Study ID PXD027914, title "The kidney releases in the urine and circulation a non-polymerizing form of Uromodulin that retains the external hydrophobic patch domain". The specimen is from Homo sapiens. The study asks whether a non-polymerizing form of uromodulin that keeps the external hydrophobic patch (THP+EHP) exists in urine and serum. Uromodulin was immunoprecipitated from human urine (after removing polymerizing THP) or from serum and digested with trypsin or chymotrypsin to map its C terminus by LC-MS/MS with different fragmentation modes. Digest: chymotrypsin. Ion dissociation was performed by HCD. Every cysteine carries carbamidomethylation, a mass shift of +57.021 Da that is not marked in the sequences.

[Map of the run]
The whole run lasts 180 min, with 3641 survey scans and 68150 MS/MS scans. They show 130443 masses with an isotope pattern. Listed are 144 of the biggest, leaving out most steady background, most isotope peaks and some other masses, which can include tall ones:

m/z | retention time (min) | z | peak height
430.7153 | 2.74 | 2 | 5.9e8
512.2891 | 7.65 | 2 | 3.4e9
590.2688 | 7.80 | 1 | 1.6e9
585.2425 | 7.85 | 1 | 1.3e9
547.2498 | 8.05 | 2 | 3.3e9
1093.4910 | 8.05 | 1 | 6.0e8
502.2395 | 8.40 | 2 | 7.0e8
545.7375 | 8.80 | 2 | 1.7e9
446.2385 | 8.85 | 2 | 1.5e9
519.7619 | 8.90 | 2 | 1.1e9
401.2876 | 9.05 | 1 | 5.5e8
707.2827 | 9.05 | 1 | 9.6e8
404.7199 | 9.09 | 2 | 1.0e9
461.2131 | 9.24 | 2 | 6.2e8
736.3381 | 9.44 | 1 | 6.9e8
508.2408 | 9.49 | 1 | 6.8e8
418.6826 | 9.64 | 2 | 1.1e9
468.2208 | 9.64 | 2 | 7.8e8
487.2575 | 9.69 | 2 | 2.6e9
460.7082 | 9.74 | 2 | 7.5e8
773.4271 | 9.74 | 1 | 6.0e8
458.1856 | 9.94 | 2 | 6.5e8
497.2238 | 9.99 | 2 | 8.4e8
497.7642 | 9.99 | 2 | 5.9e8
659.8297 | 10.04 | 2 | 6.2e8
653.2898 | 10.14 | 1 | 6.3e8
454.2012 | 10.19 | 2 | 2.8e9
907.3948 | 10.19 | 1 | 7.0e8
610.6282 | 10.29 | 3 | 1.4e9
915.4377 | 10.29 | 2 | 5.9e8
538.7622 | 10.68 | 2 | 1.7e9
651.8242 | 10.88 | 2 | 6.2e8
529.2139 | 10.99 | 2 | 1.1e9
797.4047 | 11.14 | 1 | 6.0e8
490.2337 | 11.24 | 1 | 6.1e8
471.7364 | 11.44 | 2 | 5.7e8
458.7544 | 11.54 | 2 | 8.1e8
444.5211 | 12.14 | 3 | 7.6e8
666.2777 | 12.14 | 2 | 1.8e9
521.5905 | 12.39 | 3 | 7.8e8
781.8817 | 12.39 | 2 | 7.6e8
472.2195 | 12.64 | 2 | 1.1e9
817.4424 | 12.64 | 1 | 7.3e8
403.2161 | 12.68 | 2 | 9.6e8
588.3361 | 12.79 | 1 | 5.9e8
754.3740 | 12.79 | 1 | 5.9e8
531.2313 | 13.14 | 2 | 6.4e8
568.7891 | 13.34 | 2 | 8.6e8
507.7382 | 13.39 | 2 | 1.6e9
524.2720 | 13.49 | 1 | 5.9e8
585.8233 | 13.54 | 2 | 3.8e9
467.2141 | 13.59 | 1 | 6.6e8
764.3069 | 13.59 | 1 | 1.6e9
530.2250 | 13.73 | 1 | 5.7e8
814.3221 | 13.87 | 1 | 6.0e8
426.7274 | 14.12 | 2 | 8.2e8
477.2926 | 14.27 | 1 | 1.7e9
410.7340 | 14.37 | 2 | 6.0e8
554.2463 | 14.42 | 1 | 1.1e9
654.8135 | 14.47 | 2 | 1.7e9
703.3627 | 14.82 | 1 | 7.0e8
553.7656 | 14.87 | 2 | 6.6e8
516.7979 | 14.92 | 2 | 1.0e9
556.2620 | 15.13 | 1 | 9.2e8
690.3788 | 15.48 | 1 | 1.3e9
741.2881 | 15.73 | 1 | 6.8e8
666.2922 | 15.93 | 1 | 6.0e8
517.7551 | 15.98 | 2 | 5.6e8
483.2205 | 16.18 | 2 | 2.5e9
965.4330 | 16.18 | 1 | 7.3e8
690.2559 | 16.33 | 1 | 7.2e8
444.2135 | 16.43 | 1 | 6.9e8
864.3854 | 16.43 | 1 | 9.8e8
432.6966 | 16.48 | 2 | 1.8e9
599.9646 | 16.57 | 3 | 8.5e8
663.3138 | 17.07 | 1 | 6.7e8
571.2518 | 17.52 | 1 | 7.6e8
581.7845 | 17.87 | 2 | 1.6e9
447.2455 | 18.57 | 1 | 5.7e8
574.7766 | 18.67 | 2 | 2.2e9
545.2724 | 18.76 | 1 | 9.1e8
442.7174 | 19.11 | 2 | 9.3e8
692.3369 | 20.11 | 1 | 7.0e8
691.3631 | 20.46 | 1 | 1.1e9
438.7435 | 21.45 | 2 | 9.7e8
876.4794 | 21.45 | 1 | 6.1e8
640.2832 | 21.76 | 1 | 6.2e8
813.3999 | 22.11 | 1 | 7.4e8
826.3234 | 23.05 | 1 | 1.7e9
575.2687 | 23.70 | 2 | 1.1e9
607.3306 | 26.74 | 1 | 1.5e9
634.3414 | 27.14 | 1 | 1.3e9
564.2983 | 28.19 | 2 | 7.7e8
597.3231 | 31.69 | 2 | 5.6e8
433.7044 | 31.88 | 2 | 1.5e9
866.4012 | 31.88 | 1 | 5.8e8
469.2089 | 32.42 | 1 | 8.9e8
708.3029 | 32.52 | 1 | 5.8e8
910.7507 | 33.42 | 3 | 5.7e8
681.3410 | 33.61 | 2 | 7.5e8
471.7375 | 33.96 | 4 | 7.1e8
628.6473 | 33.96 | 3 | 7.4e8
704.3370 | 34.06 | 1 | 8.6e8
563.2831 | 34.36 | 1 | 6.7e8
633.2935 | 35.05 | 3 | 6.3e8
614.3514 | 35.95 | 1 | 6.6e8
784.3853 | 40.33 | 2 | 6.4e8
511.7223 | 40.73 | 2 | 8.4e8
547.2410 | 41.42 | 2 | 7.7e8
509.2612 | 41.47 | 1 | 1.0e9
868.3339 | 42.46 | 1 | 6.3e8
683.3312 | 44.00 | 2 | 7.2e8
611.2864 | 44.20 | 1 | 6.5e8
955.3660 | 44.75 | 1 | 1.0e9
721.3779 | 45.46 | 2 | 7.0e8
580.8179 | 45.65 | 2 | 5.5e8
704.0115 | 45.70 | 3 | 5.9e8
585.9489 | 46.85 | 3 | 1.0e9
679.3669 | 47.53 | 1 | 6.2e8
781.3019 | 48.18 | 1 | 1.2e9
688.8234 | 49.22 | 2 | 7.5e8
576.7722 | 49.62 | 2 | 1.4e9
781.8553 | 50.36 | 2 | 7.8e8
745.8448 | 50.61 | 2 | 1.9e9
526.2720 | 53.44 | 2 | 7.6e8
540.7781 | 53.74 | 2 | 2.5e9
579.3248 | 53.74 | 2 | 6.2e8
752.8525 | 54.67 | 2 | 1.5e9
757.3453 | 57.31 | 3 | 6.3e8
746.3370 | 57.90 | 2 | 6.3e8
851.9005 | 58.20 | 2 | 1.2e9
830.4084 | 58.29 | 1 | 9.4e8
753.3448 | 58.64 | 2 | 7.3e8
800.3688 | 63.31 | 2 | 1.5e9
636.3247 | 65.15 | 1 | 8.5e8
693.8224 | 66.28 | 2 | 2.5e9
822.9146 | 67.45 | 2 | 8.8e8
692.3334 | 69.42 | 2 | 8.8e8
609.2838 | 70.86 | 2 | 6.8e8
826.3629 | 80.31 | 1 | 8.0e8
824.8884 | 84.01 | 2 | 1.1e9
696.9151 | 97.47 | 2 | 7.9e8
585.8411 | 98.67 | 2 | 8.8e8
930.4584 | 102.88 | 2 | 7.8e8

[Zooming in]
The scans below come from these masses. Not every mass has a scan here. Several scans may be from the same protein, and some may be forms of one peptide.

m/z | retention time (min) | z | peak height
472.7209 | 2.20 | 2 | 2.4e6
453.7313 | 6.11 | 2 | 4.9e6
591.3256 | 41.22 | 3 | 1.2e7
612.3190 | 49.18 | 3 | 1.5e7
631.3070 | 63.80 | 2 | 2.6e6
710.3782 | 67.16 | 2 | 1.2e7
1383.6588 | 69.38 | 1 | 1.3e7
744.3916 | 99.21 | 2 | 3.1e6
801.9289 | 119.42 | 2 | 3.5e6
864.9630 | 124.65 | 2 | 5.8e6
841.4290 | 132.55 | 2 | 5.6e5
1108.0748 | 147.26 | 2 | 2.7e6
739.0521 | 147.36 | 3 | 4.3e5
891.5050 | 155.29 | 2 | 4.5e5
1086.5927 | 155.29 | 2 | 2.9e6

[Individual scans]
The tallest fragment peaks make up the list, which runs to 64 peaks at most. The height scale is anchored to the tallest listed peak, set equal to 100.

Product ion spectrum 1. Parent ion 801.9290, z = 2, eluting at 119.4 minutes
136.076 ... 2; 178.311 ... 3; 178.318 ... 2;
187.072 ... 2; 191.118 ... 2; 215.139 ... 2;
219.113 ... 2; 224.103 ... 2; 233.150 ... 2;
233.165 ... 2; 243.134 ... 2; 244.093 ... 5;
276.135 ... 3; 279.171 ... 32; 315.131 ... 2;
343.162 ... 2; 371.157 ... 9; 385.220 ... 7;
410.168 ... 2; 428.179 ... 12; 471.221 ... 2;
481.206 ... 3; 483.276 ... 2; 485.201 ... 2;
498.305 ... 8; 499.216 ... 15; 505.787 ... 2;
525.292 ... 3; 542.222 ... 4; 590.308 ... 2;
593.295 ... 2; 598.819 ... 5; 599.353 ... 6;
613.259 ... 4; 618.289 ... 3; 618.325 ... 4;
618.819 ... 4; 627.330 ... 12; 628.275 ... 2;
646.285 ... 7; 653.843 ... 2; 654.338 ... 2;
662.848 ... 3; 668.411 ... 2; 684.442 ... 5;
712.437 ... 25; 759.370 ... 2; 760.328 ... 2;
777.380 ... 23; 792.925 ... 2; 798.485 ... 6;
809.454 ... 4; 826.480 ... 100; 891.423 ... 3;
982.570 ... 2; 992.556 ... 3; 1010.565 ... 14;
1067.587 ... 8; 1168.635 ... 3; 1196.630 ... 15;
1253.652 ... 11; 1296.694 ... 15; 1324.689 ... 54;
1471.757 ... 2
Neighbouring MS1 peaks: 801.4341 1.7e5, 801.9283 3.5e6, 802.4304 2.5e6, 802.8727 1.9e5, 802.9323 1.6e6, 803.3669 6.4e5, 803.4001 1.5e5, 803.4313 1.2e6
Matched peaks:
279.17  y2
593.30  y6
777.38  y8
891.42  y9
385.22  b3
498.31  b4
599.35  b5
712.44  b6
826.48  b7
1010.57  b9
505.79  b9(2+)
1067.59  b10
1196.63  b11
598.82  b11(2+)
1253.65  b12
627.33  b12(2+)
1324.69  b13
662.85  b13(2+)
1471.76  b14
759.37  y8-H2O
809.45  b7-NH3
992.56  b9-H2O
525.29  b10-H2O(2+)
590.31  b11-NH3(2+)
618.33  b12-H2O(2+)
618.82  b12-NH3(2+)
653.84  b13-H2O(2+)
654.34  b13-NH3(2+)
684.44  a6
798.49  a7
982.57  a9
1168.64  a11
1296.69  a13
792.93  p-H2O(2+)
187.07  internal-GE
191.12  internal-AF-CO
215.14  internal-IT
219.11  internal-AF
244.09  internal-GEG
276.14  internal-GAF
315.13  internal-GEGA
371.16  internal-PSGE
428.18  internal-PSGEG
499.22  internal-PSGEGA
Rank 1: RLDITLNPSGEGAFL
Match confidence: 0.99
Lower-ranked matches: n/a
Protein: Protocadherin Fat 4 (FAT4, Q6V0I7)

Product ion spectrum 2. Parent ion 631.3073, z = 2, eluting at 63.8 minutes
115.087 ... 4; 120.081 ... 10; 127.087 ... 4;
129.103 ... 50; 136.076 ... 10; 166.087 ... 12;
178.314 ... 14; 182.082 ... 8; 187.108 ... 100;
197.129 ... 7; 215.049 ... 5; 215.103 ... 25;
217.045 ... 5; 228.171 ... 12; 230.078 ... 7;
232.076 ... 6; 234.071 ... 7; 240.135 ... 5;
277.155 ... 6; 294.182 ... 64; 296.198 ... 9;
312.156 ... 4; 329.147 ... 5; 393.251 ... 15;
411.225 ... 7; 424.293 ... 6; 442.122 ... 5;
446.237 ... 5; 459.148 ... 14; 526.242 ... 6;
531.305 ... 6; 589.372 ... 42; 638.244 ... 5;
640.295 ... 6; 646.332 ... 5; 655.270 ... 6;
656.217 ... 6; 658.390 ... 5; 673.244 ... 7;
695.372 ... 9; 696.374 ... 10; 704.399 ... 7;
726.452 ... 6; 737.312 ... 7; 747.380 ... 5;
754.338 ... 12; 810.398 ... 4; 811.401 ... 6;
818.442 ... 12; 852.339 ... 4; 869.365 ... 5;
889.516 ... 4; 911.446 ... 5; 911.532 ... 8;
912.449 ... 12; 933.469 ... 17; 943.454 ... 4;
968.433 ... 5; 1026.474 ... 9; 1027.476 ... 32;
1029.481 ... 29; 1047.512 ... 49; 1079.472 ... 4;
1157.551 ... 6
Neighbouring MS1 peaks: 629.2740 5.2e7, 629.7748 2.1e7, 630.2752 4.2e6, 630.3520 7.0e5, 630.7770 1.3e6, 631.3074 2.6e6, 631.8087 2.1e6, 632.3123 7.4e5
Matched peaks:
166.09  y1
294.18  y2
393.25  y3
589.37  y5
704.40  y6
818.44  y7
933.47  y8
1047.51  y9
215.10  b2
329.15  b3
673.24  b6
869.37  b8
968.43  b9
277.16  y2-NH3
656.22  b6-NH3
852.34  b8-NH3
187.11  a2
197.13  internal-PV
228.17  internal-VK
230.08  internal-ND
296.20  internal-PVV
312.16  internal-DPV
411.23  internal-DPVV
424.29  internal-PVVK
459.15  internal-NDND
120.08  imm. F
Rank 1: DVNDNDPVVKF
Match confidence: 0.99
Lower-ranked matches: n/a
Protein: Protocadherin Fat 4 (FAT4, Q6V0I7)

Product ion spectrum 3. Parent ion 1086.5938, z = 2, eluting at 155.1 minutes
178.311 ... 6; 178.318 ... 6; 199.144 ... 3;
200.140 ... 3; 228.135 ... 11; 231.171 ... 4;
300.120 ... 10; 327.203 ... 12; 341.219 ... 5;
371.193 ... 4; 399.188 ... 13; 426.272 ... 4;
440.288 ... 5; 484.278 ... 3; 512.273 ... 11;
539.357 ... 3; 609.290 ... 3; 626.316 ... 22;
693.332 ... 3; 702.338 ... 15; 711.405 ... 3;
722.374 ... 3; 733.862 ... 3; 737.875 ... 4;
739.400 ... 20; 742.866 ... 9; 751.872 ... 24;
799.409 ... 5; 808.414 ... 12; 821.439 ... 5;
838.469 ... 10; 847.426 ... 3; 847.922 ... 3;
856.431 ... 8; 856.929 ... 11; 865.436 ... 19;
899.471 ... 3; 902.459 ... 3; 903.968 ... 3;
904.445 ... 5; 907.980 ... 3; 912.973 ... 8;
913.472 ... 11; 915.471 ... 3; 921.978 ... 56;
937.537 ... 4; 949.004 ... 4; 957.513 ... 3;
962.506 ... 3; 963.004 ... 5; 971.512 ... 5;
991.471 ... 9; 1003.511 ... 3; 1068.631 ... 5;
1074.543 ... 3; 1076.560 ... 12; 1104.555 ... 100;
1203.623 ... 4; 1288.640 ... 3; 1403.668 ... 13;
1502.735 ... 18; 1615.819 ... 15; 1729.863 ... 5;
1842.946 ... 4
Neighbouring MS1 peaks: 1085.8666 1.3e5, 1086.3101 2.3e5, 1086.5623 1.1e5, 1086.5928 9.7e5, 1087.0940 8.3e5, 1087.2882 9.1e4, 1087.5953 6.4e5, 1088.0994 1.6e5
Matched peaks:
231.17  y2
1068.63  y10
904.45  b8
991.47  b9
1104.56  b10
1288.64  b12
1403.67  b13
702.34  b13(2+)
1502.74  b14
751.87  b14(2+)
1615.82  b15
808.41  b15(2+)
1729.86  b16
865.44  b16(2+)
1842.95  b17
921.98  b17(2+)
971.51  b18(2+)
693.33  b13-H2O(2+)
742.87  b14-H2O(2+)
799.41  b15-H2O(2+)
856.43  b16-H2O(2+)
856.93  b16-NH3(2+)
912.97  b17-H2O(2+)
913.47  b17-NH3(2+)
962.51  b18-H2O(2+)
963.00  b18-NH3(2+)
1076.56  a10
199.14  internal-VV
200.14  internal-IN-CO
228.14  internal-IN
300.12  internal-PSD
327.20  internal-VIN
341.22  internal-INL
399.19  internal-PSDV
426.27  internal-NLVV
440.29  internal-VINL
512.27  internal-PSDVI
626.32  internal-PSDVIN
Rank 1: TTSTIDRESLPSDVINLVVL
Match confidence: 0.99
Lower-ranked matches: n/a
Protein: Protocadherin Fat 4 (FAT4, Q6V0I7)

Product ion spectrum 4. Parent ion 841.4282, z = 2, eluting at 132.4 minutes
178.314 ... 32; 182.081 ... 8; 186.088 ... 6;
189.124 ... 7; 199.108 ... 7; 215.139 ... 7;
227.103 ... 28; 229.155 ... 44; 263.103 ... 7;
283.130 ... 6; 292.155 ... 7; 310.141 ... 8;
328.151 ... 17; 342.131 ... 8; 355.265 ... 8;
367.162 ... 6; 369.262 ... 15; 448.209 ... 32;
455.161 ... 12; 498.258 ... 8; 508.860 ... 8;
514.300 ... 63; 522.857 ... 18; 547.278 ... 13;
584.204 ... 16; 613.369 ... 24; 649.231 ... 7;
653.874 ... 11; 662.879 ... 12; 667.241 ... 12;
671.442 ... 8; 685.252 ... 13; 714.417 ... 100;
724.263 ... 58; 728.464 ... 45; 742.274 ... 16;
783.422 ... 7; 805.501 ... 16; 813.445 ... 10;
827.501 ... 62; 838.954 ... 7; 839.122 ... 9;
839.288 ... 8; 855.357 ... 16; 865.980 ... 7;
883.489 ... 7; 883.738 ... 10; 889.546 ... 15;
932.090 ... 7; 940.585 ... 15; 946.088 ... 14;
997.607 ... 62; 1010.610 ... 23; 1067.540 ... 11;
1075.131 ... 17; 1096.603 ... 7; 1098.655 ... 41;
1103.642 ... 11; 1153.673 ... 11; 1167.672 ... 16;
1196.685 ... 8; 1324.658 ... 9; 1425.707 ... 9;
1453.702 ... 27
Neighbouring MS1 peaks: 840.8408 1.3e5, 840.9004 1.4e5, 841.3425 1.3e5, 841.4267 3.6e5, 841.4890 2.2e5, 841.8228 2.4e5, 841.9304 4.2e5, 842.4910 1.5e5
Matched peaks:
229.16  y2
514.30  y4
613.37  y5
714.42  y6
827.50  y7
940.59  y8
997.61  y9
1098.66  y10
662.88  y12(2+)
455.16  b4
584.20  b5
685.25  b6
742.27  b7
855.36  b8
1324.66  b12
1453.70  b13
653.87  y12-H2O(2+)
667.24  b6-H2O
724.26  b7-H2O
1425.71  a13
199.11  internal-PE-CO
215.14  internal-IT
227.10  internal-PE
310.14  internal-PET-H2O
328.15  internal-PET
342.13  internal-DPE
498.26  internal-PETGL
Rank 1: [-17.0265]-QMDPETGLITVREPL
Match confidence: 0.99
Lower-ranked matches: n/a
Protein: Protocadherin Fat 4 (FAT4, Q6V0I7)

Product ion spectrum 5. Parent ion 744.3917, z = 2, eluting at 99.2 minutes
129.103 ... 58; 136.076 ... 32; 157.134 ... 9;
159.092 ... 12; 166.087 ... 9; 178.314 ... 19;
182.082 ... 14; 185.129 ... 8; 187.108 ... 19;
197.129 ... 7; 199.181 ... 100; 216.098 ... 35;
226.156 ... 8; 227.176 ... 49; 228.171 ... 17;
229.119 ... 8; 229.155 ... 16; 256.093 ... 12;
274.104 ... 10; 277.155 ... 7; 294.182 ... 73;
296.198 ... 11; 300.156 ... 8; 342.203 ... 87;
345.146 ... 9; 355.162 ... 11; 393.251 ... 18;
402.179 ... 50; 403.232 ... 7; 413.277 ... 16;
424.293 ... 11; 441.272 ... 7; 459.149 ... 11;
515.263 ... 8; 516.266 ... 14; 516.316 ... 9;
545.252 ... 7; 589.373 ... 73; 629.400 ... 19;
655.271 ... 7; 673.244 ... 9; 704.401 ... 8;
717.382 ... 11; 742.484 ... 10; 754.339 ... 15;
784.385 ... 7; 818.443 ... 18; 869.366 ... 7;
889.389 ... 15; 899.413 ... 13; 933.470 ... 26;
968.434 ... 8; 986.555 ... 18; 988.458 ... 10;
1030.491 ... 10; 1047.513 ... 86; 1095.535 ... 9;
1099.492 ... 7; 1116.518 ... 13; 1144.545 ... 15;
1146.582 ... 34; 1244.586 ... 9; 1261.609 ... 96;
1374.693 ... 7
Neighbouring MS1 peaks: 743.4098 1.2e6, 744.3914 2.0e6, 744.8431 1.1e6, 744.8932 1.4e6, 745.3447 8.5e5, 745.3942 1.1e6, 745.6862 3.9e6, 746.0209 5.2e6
Against scan 2, this peptide measures about 226.17 Da heavier. Shared peaks include that scan's y1, y2, y3, y5, y6, y7, y8 and y9. Shifted by that mass: that scan's b2 to 441.27 (b4 here), b6 to 899.41 (b8 here), b8 to 1095.54 (b10 here).
Matched peaks:
166.09  y1
294.18  y2
393.25  y3
589.37  y5
704.40  y6
818.44  y7
933.47  y8
1047.51  y9
1146.58  y10
1261.61  y11
1374.69  y12
227.18  b2
342.20  b3
441.27  b4
784.39  b7
899.41  b8
1095.54  b10
277.16  y2-NH3
1030.49  y9-NH3
1244.59  y11-NH3
199.18  a2
413.28  a4
197.13  internal-PV
228.17  internal-VK
229.12  internal-LD
296.20  internal-PVV
424.29  internal-PVVK
459.15  internal-NDND
Rank 1: LLDVNDNDPVVKF
Match confidence: 0.99
Lower-ranked matches: n/a
Protein: Protocadherin Fat 4 (FAT4, Q6V0I7)

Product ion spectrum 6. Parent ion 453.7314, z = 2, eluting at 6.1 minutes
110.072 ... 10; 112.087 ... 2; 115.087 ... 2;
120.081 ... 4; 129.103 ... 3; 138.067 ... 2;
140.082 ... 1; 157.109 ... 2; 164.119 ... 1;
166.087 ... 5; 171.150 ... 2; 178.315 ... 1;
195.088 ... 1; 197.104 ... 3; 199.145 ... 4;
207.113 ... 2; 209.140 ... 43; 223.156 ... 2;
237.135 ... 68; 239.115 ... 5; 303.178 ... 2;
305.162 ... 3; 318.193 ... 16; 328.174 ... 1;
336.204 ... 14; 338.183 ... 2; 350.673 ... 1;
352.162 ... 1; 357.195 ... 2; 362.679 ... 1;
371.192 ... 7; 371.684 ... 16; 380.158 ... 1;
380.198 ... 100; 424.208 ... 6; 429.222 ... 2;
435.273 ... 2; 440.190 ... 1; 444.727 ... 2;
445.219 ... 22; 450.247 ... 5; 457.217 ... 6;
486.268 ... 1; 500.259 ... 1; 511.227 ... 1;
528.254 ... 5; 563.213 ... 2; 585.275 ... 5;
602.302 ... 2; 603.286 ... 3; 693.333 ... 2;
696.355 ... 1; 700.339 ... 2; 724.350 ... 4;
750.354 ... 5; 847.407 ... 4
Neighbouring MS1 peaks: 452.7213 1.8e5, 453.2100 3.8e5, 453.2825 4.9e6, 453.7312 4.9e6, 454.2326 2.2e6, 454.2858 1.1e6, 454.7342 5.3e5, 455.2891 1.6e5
Matched peaks:
166.09  y1
450.25  y4
693.33  y6
750.35  y7
328.17  b3
457.22  b4
528.25  b5
585.28  b6
371.19  b7(2+)
305.16  y2-NH3
197.10  b2-NH3
440.19  b4-NH3
511.23  b5-NH3
724.35  b7-NH3
362.68  b7-NH3(2+)
429.22  a4
500.26  a5
444.73  p-H2O(2+)
445.22  p-NH3(2+)
112.09  imm. R-NH3
120.08  imm. F
Rank 1: RGNEAGRF
Match confidence: 0.99
Lower-ranked matches: n/a
Protein: Protocadherin Fat 4 (FAT4, Q6V0I7)

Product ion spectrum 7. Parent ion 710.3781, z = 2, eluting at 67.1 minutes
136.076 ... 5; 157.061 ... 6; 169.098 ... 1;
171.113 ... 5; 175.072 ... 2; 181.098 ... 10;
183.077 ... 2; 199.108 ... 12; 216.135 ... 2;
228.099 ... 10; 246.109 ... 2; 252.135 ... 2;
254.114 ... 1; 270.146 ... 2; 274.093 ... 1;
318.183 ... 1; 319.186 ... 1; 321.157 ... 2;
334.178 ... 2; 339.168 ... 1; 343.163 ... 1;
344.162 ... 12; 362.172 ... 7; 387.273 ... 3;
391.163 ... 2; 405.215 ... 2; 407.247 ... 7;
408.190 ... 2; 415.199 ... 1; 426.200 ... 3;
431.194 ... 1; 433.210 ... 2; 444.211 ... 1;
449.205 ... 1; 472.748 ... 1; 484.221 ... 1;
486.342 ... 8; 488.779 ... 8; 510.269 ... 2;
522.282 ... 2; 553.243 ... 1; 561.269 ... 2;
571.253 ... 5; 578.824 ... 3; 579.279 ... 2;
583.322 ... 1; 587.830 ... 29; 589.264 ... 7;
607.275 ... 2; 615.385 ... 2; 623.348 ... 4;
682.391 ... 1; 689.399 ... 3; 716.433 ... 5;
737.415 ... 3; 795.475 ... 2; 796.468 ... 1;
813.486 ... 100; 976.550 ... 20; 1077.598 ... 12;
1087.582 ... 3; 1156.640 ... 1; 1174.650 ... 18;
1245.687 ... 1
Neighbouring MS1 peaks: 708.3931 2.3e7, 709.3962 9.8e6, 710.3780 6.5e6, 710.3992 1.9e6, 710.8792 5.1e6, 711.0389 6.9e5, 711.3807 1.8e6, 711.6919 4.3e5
Matched peaks:
387.27  y3
486.34  y4
615.39  y5
716.43  y6
813.49  y7
407.25  y7(2+)
976.55  y8
488.78  y8(2+)
1077.60  y9
1174.65  y10
587.83  y10(2+)
1245.69  y11
623.35  y11(2+)
175.07  b2
246.11  b3
343.16  b4
444.21  b5
607.28  b6
795.48  y7-H2O
1156.64  y10-H2O
578.82  y10-H2O(2+)
157.06  b2-H2O
228.10  b3-H2O
426.20  b5-H2O
589.26  b6-H2O
579.28  a6
169.10  internal-AP
171.11  internal-PT-CO
181.10  internal-PT-H2O
199.11  internal-PT
252.14  internal-APT-H2O
270.15  internal-APT
344.16  internal-PTY-H2O
362.17  internal-PTY
433.21  internal-APTY
583.32  internal-PTEVR
682.39  internal-PTEVRV
136.08  imm. Y
Rank 1: SSAPTYPTEVRVL
Match confidence: 0.99
Lower-ranked matches: n/a
Protein: Protocadherin Fat 4 (FAT4, Q6V0I7)

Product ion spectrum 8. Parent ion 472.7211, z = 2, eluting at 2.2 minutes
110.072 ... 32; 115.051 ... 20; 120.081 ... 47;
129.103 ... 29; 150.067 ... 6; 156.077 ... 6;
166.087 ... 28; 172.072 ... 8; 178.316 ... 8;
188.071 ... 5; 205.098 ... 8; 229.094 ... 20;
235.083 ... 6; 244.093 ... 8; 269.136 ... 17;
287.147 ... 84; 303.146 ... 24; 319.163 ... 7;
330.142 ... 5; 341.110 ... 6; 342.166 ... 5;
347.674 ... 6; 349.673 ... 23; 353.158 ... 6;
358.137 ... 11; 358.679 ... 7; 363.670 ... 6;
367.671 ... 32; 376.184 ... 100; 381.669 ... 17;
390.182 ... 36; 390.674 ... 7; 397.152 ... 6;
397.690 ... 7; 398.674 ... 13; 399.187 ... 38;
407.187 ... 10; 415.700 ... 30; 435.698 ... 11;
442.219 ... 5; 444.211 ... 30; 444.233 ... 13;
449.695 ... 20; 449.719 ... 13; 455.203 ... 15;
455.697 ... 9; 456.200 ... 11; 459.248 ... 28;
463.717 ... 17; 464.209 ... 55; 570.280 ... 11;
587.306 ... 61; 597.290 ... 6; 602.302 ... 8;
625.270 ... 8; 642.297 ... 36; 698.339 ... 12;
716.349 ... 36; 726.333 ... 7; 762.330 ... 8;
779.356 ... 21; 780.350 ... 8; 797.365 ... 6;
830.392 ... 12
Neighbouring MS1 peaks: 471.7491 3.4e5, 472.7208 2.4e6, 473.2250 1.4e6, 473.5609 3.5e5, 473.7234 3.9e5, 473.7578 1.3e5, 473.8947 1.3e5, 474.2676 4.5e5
Matched peaks:
166.09  y1
303.15  y2
459.25  y3
587.31  y4
716.35  y5
358.68  y5(2+)
830.39  y6
415.70  y6(2+)
444.21  y7(2+)
115.05  b2
229.09  b3
358.14  b4
642.30  b6
779.36  b7
390.18  b7(2+)
442.22  y3-NH3
570.28  y4-NH3
698.34  y5-H2O
349.67  y5-H2O(2+)
407.19  y6-NH3(2+)
435.70  y7-NH3(2+)
341.11  b4-NH3
625.27  b6-NH3
762.33  b7-NH3
381.67  b7-NH3(2+)
330.14  a4
463.72  p-H2O(2+)
464.21  p-NH3(2+)
172.07  internal-GN
244.09  internal-NE
110.07  imm. H
120.08  imm. F
Rank 1: GGNEQRHF
Match confidence: 0.99
Lower-ranked matches: n/a
Protein: Protocadherin Fat 4 (FAT4, Q6V0I7)

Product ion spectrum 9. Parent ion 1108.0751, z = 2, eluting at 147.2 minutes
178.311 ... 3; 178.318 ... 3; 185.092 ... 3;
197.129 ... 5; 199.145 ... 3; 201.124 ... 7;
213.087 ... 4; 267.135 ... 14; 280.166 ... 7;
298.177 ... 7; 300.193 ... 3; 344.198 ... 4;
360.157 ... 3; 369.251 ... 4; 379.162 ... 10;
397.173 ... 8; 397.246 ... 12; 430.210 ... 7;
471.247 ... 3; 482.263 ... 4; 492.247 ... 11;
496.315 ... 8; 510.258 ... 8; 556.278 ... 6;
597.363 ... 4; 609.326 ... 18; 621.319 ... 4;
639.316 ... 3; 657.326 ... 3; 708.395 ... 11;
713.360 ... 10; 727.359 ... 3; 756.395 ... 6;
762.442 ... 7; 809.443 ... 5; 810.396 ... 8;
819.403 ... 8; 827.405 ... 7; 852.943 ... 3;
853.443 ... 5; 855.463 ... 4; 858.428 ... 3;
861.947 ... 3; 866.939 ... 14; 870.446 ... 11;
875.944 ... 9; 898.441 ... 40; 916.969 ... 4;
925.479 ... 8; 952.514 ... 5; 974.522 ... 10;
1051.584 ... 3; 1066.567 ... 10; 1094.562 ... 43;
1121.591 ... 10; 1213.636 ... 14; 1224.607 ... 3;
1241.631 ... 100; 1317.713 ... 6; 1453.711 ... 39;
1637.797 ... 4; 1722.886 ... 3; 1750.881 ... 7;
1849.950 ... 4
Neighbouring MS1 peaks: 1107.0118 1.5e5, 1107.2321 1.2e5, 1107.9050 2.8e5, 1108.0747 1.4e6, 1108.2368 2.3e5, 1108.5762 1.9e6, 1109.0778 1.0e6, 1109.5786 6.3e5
Matched peaks:
267.14  y2
762.44  y7
974.52  y9
1121.59  y10
1317.71  y12
713.36  b6
827.41  b7
898.44  b8
1094.56  b10
1241.63  b11
621.32  b11(2+)
1453.71  b13
727.36  b13(2+)
1637.80  b15
819.40  b15(2+)
1750.88  b16
875.94  b16(2+)
1849.95  b17
925.48  b17(2+)
1224.61  b11-NH3
810.40  b15-H2O(2+)
866.94  b16-H2O(2+)
916.97  b17-NH3(2+)
870.45  a8
1066.57  a10
1213.64  a11
1722.89  a16
185.09  internal-PS
197.13  internal-PV
199.15  internal-VV
201.12  internal-SI
213.09  internal-PD
280.17  internal-PSI-H2O
298.18  internal-PSI
300.19  internal-SIV
344.20  internal-PVF
360.16  internal-FPD
397.17  internal-PDPS
397.25  internal-PSIV
496.32  internal-PSIVV
510.26  internal-PDPSI
556.28  internal-PVFPD
597.36  internal-PSIVVT
609.33  internal-PDPSIV
Rank 1: VRDLNDNAPVFPDPSIVVTF
Match confidence: 0.99
Lower-ranked matches: n/a
Protein: Protocadherin Fat 4 (FAT4, Q6V0I7)

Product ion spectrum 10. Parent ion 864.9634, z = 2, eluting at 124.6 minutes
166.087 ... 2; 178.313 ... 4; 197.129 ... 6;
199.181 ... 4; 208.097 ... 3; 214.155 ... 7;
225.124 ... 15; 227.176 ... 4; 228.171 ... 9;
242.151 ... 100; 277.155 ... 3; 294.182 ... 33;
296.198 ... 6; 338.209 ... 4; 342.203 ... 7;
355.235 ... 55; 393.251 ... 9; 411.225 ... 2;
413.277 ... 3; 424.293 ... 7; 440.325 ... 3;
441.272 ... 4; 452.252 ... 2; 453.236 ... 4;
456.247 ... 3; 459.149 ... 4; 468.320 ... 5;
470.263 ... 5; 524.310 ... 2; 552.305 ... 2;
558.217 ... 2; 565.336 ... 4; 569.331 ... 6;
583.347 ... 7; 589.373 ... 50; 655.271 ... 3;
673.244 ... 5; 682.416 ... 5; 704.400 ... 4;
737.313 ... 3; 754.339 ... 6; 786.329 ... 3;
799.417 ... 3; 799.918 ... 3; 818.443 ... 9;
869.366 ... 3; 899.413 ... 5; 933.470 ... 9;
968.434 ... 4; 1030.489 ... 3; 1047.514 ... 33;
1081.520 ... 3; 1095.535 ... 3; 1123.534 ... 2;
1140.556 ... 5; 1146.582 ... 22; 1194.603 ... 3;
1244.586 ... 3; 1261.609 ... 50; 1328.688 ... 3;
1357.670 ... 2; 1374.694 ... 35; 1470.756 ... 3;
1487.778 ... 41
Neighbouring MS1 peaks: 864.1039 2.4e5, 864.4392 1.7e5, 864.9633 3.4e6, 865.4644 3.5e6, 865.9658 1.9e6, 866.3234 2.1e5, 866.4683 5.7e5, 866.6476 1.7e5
Against scan 5, the neutral mass is about 241.14 Da heavier. The peaks in common include scan 5's y5, y6, y7, y8, y9, y10, y11 and y12. Shifted by that mass: that scan's b2 to 468.32 (b4 here), b3 to 583.35 (b5 here), b4 to 682.42 (b6 here), b8 to 1140.56 (b10 here).
Matched peaks:
166.09  y1
294.18  y2
393.25  y3
589.37  y5
704.40  y6
818.44  y7
933.47  y8
1047.51  y9
1146.58  y10
1261.61  y11
1374.69  y12
1487.78  y13
242.15  b2
355.24  b3
468.32  b4
583.35  b5
682.42  b6
1140.56  b10
277.16  y2-NH3
1030.49  y9-NH3
1244.59  y11-NH3
1357.67  y12-NH3
1470.76  y13-NH3
799.42  y14-H2O(2+)
225.12  b2-NH3
338.21  b3-NH3
565.34  b5-H2O
1123.53  b10-NH3
214.16  a2
440.33  a4
197.13  internal-PV
199.18  internal-LL-CO
227.18  internal-LL
228.17  internal-VK
296.20  internal-PVV
342.20  internal-LLD
411.23  internal-DPVV
424.29  internal-PVVK
441.27  internal-LLDV
459.15  internal-NDND
470.26  internal-QLLD
799.92  y14-H2O(2+) 13C
Rank 1: IQLLDVNDNDPVVKF
Match confidence: 0.99
Lower-ranked matches: n/a
Protein: Protocadherin Fat 4 (FAT4, Q6V0I7)

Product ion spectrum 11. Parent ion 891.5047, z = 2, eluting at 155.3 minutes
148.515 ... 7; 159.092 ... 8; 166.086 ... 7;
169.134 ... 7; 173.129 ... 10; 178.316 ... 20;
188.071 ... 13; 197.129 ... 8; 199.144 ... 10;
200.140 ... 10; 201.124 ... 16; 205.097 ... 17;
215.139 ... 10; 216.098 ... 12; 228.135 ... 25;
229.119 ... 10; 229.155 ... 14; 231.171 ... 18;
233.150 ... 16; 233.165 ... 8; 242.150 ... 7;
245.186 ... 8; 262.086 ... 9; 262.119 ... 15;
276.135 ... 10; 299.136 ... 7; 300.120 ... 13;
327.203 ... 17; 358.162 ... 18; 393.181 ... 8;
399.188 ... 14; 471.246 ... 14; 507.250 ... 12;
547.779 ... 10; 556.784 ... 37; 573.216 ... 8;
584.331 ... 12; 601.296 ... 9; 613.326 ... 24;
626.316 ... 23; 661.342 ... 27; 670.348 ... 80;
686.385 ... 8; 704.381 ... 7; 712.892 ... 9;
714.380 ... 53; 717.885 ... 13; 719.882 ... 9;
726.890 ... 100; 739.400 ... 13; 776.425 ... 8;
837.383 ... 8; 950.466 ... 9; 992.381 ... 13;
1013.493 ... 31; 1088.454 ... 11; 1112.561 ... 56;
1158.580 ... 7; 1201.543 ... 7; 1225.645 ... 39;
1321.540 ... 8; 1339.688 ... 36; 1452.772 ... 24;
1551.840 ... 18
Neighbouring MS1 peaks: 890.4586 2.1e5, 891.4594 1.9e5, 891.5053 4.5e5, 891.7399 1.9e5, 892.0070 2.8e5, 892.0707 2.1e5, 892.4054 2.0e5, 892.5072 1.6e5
Compared with scan 3, the neutral mass is about 390.18 Da lighter. The two peak together, so the shorter may have broken off the longer in the ion source. Shared peaks include that scan's y2. Shifted by that mass, divided by the ion's charge: that scan's b9 to 601.30 (b5 here), b10 to 714.38 (b6 here), b13 to 1013.49 (b9 here), b13(2+) to 507.25 (b9(2+) here), b14 to 1112.56 (b10 here).
Matched peaks:
231.17  y2
229.12  b2
601.30  b5
714.38  b6
1013.49  b9
507.25  b9(2+)
1112.56  b10
556.78  b10(2+)
1225.65  b11
613.33  b11(2+)
1339.69  b12
670.35  b12(2+)
1452.77  b13
726.89  b13(2+)
1551.84  b14
776.43  b14(2+)
547.78  b10-H2O(2+)
661.34  b12-H2O(2+)
717.89  b13-H2O(2+)
201.12  a2
686.39  a6
199.14  internal-VV
200.14  internal-IN-CO
228.14  internal-IN
300.12  internal-PSD
327.20  internal-VIN
399.19  internal-PSDV
626.32  internal-PSDVIN
Rank 1: IDRESLPSDVINLVVL
Match confidence: 0.99
Lower-ranked matches: n/a
Protein: Protocadherin Fat 4 (FAT4, Q6V0I7)

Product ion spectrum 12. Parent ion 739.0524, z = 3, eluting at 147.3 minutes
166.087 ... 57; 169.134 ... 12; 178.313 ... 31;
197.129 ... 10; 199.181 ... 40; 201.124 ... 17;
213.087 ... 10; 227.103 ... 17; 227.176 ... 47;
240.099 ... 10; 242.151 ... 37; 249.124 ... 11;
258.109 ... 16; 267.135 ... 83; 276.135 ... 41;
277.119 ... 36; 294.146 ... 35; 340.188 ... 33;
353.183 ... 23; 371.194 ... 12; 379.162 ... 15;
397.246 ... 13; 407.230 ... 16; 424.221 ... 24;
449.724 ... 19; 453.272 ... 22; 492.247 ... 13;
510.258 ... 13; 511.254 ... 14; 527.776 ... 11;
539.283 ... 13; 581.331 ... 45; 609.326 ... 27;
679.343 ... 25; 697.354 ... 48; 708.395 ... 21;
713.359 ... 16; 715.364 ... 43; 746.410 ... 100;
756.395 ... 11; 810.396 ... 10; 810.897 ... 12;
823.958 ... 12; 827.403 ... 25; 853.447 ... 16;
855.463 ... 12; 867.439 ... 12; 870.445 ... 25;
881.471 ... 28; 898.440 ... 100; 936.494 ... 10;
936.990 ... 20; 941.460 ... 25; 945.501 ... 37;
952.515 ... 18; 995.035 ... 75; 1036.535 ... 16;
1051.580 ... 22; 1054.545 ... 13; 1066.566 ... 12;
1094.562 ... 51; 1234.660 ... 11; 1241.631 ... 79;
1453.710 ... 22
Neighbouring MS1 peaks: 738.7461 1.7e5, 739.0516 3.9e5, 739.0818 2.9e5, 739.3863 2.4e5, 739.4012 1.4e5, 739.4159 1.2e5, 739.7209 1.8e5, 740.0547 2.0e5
Same neutral mass as scan 9, at another charge and at about the same time. Recurring here: that scan's b6, b7, b8, b10, b11, b13 and y2.
Matched peaks:
166.09  y1
267.14  y2
713.36  b6
827.40  b7
898.44  b8
449.72  b8(2+)
1094.56  b10
1241.63  b11
1453.71  b13
249.12  y2-H2O
810.40  b15-H2O(2+)
870.45  a8
1066.57  a10
397.25  internal-PSIV
510.26  internal-PDPSI
609.33  internal-PDPSIV
810.90  b15-H2O(2+) 13C
Rank 1: VRDLNDNAPVFPDPSIVVTF
Match confidence: 0.90
Lower-ranked matches: n/a
Protein: Protocadherin Fat 4 (FAT4, Q6V0I7)

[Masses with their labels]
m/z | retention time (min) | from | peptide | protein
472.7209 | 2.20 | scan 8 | GGNEQRHF | FAT4
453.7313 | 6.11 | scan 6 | RGNEAGRF | FAT4
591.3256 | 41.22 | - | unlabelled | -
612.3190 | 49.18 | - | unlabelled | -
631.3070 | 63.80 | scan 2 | DVNDNDPVVKF | FAT4
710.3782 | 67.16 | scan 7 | SSAPTYPTEVRVL | FAT4
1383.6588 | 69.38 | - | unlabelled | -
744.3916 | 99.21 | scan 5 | LLDVNDNDPVVKF | FAT4
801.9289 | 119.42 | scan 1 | RLDITLNPSGEGAFL | FAT4
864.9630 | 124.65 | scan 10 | IQLLDVNDNDPVVKF | FAT4
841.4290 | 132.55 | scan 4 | [-17.0265]-QMDPETGLITVREPL | FAT4
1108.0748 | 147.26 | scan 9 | VRDLNDNAPVFPDPSIVVTF | FAT4
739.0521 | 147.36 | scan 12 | VRDLNDNAPVFPDPSIVVTF | FAT4
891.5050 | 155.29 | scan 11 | IDRESLPSDVINLVVL | FAT4
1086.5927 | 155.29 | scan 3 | TTSTIDRESLPSDVINLVVL | FAT4

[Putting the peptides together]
- Scans 1, 2, 3, 4, 5, 6, 7, 8, 9, 10, 11 and 12: 11 peptides of Protocadherin Fat 4 (FAT4, Q6V0I7). These scans cover residues 92-144, 178-200, 297-311, 341-355 and 400-407 of its 4981 residues.